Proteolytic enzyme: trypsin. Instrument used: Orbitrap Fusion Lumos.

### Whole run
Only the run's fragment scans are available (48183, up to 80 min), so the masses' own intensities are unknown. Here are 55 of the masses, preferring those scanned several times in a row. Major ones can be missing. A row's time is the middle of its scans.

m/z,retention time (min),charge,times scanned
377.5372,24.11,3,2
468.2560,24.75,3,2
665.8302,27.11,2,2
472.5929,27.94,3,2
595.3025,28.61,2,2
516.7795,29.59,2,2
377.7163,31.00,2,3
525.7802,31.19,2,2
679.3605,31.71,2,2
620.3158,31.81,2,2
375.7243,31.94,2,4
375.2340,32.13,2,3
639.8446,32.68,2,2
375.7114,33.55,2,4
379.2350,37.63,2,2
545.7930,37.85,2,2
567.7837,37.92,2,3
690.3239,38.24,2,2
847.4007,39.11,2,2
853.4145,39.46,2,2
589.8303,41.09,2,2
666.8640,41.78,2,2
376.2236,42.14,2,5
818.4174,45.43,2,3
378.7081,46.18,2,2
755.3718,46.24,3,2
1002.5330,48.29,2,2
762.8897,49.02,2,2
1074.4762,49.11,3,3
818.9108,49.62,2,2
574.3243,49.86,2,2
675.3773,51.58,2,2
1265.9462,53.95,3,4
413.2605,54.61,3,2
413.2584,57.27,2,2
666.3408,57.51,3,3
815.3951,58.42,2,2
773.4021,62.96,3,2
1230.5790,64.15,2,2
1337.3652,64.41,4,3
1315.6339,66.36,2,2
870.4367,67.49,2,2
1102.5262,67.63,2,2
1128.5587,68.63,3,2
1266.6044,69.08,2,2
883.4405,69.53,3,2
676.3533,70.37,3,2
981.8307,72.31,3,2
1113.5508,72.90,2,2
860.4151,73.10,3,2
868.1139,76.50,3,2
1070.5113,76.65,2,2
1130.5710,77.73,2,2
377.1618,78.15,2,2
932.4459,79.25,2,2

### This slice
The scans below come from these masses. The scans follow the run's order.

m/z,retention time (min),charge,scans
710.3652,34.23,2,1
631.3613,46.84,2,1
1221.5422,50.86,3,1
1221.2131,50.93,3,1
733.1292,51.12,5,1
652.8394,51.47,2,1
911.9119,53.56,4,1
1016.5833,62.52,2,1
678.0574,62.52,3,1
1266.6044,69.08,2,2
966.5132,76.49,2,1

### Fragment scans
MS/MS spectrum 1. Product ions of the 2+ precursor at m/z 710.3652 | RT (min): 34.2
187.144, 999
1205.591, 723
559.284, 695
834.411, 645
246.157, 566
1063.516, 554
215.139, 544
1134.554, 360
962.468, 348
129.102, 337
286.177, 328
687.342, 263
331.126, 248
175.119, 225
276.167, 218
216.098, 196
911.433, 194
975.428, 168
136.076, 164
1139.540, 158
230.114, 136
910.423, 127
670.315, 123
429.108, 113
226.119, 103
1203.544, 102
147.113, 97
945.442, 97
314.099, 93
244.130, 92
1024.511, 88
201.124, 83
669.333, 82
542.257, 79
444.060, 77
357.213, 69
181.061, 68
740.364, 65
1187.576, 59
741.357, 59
Matched peaks: y1 at 175.119, a2 at 187.144, b2 at 215.139, int QP at 226.119, int TQ at 230.114, int AAT at 244.130, y2 at 246.157, b3 at 286.177, b4 at 357.213, y5-NH3 at 542.257, y5 at 559.284, y6-H2O at 669.333, y6-NH3 at 670.315, y6 at 687.342, y7 at 834.411, y8-NH3 at 945.442, y8 at 962.468, y9 at 1063.516, y10 at 1134.554, y11-H2O at 1187.576, y11 at 1205.591
First choice: TIAATQFQPTDAR, probability 99%

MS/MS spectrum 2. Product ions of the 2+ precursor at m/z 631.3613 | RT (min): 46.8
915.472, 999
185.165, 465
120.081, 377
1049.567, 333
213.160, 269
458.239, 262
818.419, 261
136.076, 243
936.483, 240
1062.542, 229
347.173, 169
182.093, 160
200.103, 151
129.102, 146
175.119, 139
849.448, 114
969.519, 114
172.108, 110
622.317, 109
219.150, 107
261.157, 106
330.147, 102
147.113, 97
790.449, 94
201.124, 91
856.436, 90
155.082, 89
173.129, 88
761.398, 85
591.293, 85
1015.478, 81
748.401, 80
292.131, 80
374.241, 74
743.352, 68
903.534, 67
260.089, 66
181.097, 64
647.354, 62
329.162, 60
Matched peaks: y1-H2O at 129.102, y1 at 147.113, a2 at 185.165, b2 at 213.160, y3 at 261.157, y4 at 374.241, y6 at 647.354, y7 at 748.401, y8 at 849.448, y9 at 936.483, y10 at 1049.567
First choice: VILSTTSWIGGK, probability 99%

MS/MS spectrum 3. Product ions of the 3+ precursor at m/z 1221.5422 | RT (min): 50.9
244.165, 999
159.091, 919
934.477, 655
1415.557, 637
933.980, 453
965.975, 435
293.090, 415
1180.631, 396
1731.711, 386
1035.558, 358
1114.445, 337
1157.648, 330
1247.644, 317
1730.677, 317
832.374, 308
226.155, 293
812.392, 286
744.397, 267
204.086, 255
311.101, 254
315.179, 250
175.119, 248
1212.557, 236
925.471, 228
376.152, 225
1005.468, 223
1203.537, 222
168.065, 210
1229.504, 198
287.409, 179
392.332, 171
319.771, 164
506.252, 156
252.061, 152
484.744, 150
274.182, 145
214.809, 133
Matched peaks: imm(W) at 159.091, b2 at 226.155, y2 at 244.165, int M[Oxidation]ID at 376.152, y6 at 744.397, y16^2+ at 965.975, y8 at 1035.558, b10 at 1229.504, y10 at 1247.644, b12 at 1415.557, b14 at 1730.677
First choice: KPDDWDDEIDGEWEPPM[Oxidation]IDNPDYKGEWKPK selected as M+2, probability 85% / other, probability 15%

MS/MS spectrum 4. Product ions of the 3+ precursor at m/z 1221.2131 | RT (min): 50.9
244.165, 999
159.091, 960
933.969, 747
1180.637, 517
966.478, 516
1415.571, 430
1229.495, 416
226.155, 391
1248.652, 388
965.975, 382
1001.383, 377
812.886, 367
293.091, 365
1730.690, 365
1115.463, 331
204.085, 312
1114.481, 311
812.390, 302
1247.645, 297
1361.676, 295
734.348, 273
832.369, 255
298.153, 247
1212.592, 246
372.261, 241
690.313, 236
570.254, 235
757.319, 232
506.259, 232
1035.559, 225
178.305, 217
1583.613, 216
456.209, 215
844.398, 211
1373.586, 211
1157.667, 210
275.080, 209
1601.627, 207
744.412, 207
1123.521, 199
Matched peaks: imm(W) at 159.091, b2 at 226.155, y2 at 244.165, y3 at 372.261, b4 at 456.209, int PDYKGE at 690.313, y6 at 744.412, b6 at 757.319, y16-CH4SO^2+ at 933.969, y16^2+ at 965.975, y16^2+ iso1 at 966.478, b8 at 1001.383, y8 at 1035.559, b9 at 1114.481, y18^2+ at 1123.521, b10 at 1229.495, y10 at 1247.645, y10 iso1 at 1248.652, y11 at 1361.676, b12 at 1415.571, b13-H2O at 1583.613, b13 at 1601.627, b14 at 1730.690
First choice: KPDDWDDEIDGEWEPPM[Oxidation]IDNPDYKGEWKPK selected as M+1, probability 95%

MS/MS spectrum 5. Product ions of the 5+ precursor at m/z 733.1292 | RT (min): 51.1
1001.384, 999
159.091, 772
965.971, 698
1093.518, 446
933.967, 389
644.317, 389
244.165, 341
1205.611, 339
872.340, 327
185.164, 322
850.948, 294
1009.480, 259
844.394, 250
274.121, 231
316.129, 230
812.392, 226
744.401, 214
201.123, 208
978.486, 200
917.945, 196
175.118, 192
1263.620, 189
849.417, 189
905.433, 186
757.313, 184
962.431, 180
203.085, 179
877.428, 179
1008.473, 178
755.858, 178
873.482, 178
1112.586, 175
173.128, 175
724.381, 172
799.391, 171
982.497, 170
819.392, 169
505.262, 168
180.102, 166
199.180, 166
Matched peaks: imm(W) at 159.091, y2 at 244.165, y16^3+ at 644.317, y6 at 744.401, b6 at 757.313, b7 at 872.340, y16-CH4SO^2+ at 933.967, y16^2+ at 965.971, b8 at 1001.384
First choice: KPDDWDDEIDGEWEPPM[Oxidation]IDNPDYKGEWKPK selected as M+1, probability 55% / other, probability 45%

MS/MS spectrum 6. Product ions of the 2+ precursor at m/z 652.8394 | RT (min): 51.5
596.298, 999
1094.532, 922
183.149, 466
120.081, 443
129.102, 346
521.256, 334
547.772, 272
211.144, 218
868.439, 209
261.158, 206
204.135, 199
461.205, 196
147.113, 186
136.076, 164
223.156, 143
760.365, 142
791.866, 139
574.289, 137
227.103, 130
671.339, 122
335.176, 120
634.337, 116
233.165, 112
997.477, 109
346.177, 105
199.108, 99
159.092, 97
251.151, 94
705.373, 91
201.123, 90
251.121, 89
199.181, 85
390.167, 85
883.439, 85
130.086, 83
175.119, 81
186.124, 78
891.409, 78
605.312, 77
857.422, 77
Matched peaks: y1-H2O at 129.102, y1-NH3 at 130.086, imm(Y) at 136.076, y1 at 147.113, imm(W) at 159.092, a2 at 183.149, y2-H2O at 186.124, int PE-CO at 199.108, y2 at 204.135, b2 at 211.144, int PE at 227.103, y3 at 335.176, int PEY at 390.167, int PEYA at 461.205, y4 at 521.256, y9^2+ at 547.772, int PEYAI at 574.289, y10^2+ at 596.298, y5 at 634.337, b6 at 671.339, y6 at 705.373, int PEYAIW at 760.365, y7 at 868.439, y8 at 997.477, y9 at 1094.532
First choice: LPPEYAIWMGK, probability 99%

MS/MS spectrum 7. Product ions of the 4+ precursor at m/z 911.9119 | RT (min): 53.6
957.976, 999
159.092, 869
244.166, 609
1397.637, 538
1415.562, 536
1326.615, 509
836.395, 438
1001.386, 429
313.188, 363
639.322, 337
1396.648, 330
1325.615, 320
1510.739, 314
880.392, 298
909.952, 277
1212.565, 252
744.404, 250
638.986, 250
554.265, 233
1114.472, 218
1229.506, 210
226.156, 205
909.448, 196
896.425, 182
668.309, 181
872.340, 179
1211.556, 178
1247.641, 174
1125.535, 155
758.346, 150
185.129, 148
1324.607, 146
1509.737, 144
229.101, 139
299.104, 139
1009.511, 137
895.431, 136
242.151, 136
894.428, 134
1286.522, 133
Matched peaks: imm(W) at 159.092, b2 at 226.156, int PM at 229.101, y2 at 244.166, a3 at 313.188, int PPMID at 554.265, y16^3+ at 638.986, y16^3+ iso1 at 639.322, int PPMIDN at 668.309, y6 at 744.404, b7 at 872.340, y15^2+ at 909.448, y15^2+ iso1 at 909.952, y16^2+ at 957.976, b8 at 1001.386, b9 at 1114.472, b10 at 1229.506, y10 at 1247.641, b11 at 1286.522, b12 at 1415.562
First choice: KPDDWDDEIDGEWEPPMIDNPDYKGEWKPK, probability 90%

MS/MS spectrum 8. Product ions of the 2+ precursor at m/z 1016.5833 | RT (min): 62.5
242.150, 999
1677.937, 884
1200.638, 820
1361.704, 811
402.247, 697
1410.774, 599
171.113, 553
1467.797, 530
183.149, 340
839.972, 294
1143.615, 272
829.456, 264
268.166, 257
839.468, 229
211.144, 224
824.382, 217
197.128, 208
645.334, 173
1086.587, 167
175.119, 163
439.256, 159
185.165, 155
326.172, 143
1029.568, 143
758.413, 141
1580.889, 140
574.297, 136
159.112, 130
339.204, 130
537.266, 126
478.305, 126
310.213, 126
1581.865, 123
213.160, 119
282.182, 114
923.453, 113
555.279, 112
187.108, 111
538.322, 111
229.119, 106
Matched peaks: b2 at 171.113, y1 at 175.119, int LP-CO at 183.149, int LP at 211.144, b3 at 242.150, int PLG at 268.166, int ALP at 282.182, y4 at 402.247, int PLGPI at 478.305, y6 at 574.297, y7 at 645.334, y8 at 758.413, y9 at 829.456, y19^2+ at 839.468, y19^2+ iso1 at 839.972, y11 at 1029.568, y12 at 1086.587, y13 at 1143.615, y14 at 1200.638, y16 at 1410.774, y17 at 1467.797, y18 at 1580.889, y19 at 1677.937
First choice: AVALPLGPIGGGSIALAGDGGLR, probability 99%

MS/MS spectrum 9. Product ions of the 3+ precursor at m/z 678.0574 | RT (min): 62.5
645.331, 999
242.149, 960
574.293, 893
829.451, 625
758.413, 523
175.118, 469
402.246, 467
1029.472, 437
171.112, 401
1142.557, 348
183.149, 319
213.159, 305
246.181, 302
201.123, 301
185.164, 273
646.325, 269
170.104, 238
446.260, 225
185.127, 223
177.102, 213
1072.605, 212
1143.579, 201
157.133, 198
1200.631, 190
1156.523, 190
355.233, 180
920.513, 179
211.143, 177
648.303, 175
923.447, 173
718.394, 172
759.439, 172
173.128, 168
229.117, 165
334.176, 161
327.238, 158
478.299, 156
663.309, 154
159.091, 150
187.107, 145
Same neutral mass as scan 8, at another charge and at about the same time. Shared peaks include that scan's b3, y1, y4, y6, y7, y8, y9 and y14.
Matched peaks: int AL-CO at 157.133, b2 at 171.112, int SI-CO at 173.128, y1 at 175.118, int LP-CO at 183.149, int AL at 185.127, int SI at 201.123, int LP at 211.143, b3 at 242.149, a4 at 327.238, b4 at 355.233, y4 at 402.246, int PLGPI at 478.299, y6 at 574.293, y7 at 645.331, y8 at 758.413, y9 at 829.451, b13-H2O at 1072.605, y14 at 1200.631
First choice: AVALPLGPIGGGSIALAGDGGLR, probability 90%

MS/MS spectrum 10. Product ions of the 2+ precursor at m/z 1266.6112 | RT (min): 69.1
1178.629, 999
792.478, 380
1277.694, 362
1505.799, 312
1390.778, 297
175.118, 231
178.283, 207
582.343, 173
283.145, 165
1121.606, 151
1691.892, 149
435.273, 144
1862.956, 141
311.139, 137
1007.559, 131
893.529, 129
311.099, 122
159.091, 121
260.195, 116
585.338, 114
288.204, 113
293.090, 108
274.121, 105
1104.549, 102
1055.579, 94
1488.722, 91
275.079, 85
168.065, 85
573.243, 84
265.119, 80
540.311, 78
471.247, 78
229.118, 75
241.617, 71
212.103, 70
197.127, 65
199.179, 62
Matched peaks: imm(W) at 159.091, y1 at 175.118, int DL at 229.118, int YT at 265.119, a2 at 283.145, y2 at 288.204, b2 at 311.139, y3 at 435.273, y4 at 582.343, y6 at 792.478, y7 at 893.529, y8 at 1007.559, y9 at 1121.606, y10 at 1178.629, y11 at 1277.694, y12 at 1390.778, y13 at 1505.799, y14 at 1691.892, y16 at 1862.956
First choice: FYTEEGNWDLVGNNTPIFFIR, probability 99%

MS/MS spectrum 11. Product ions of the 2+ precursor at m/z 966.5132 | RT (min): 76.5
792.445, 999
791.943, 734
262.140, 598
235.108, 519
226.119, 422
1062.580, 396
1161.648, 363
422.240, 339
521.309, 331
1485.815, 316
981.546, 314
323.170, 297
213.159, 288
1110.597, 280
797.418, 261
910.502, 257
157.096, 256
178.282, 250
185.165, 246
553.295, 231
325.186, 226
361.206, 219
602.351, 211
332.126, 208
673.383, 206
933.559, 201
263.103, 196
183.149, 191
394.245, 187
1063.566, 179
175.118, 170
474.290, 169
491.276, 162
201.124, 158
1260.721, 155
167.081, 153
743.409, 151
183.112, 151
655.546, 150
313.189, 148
Matched peaks: int LV-CO at 185.165, int LV at 213.159, int PQ at 226.119, a2 at 235.108, y2 at 262.140, b2 at 263.103, int PPQ at 323.170, int PQV at 325.186, b3-H2O at 332.126, y3 at 361.206, int PPQV at 422.240, y4 at 474.290, int PPQVV at 521.309, int PQVVE at 553.295, y5 at 602.351, y6 at 673.383, y13^2+ at 743.409, y14^2+ at 791.943, y14^2+ iso1 at 792.445, y8 at 933.559, y9 at 1062.580, y10 at 1161.648, y11 at 1260.721, y13 at 1485.815
First choice: DFSPPQVVEFLAQLVDK, probability 99%

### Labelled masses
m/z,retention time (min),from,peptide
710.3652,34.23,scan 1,TIAATQFQPTDAR
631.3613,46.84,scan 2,VILSTTSWIGGK
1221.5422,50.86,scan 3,KPDDWDDEIDGEWEPPM[Oxidation]IDNPDYKGEWKPK selected as M+2
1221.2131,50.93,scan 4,KPDDWDDEIDGEWEPPM[Oxidation]IDNPDYKGEWKPK selected as M+1
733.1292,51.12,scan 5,KPDDWDDEIDGEWEPPM[Oxidation]IDNPDYKGEWKPK selected as M+1 (uncertain)
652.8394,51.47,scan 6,LPPEYAIWMGK
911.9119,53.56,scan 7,KPDDWDDEIDGEWEPPMIDNPDYKGEWKPK
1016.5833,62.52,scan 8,AVALPLGPIGGGSIALAGDGGLR
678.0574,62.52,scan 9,AVALPLGPIGGGSIALAGDGGLR
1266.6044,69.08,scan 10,FYTEEGNWDLVGNNTPIFFIR
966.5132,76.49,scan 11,DFSPPQVVEFLAQLVDK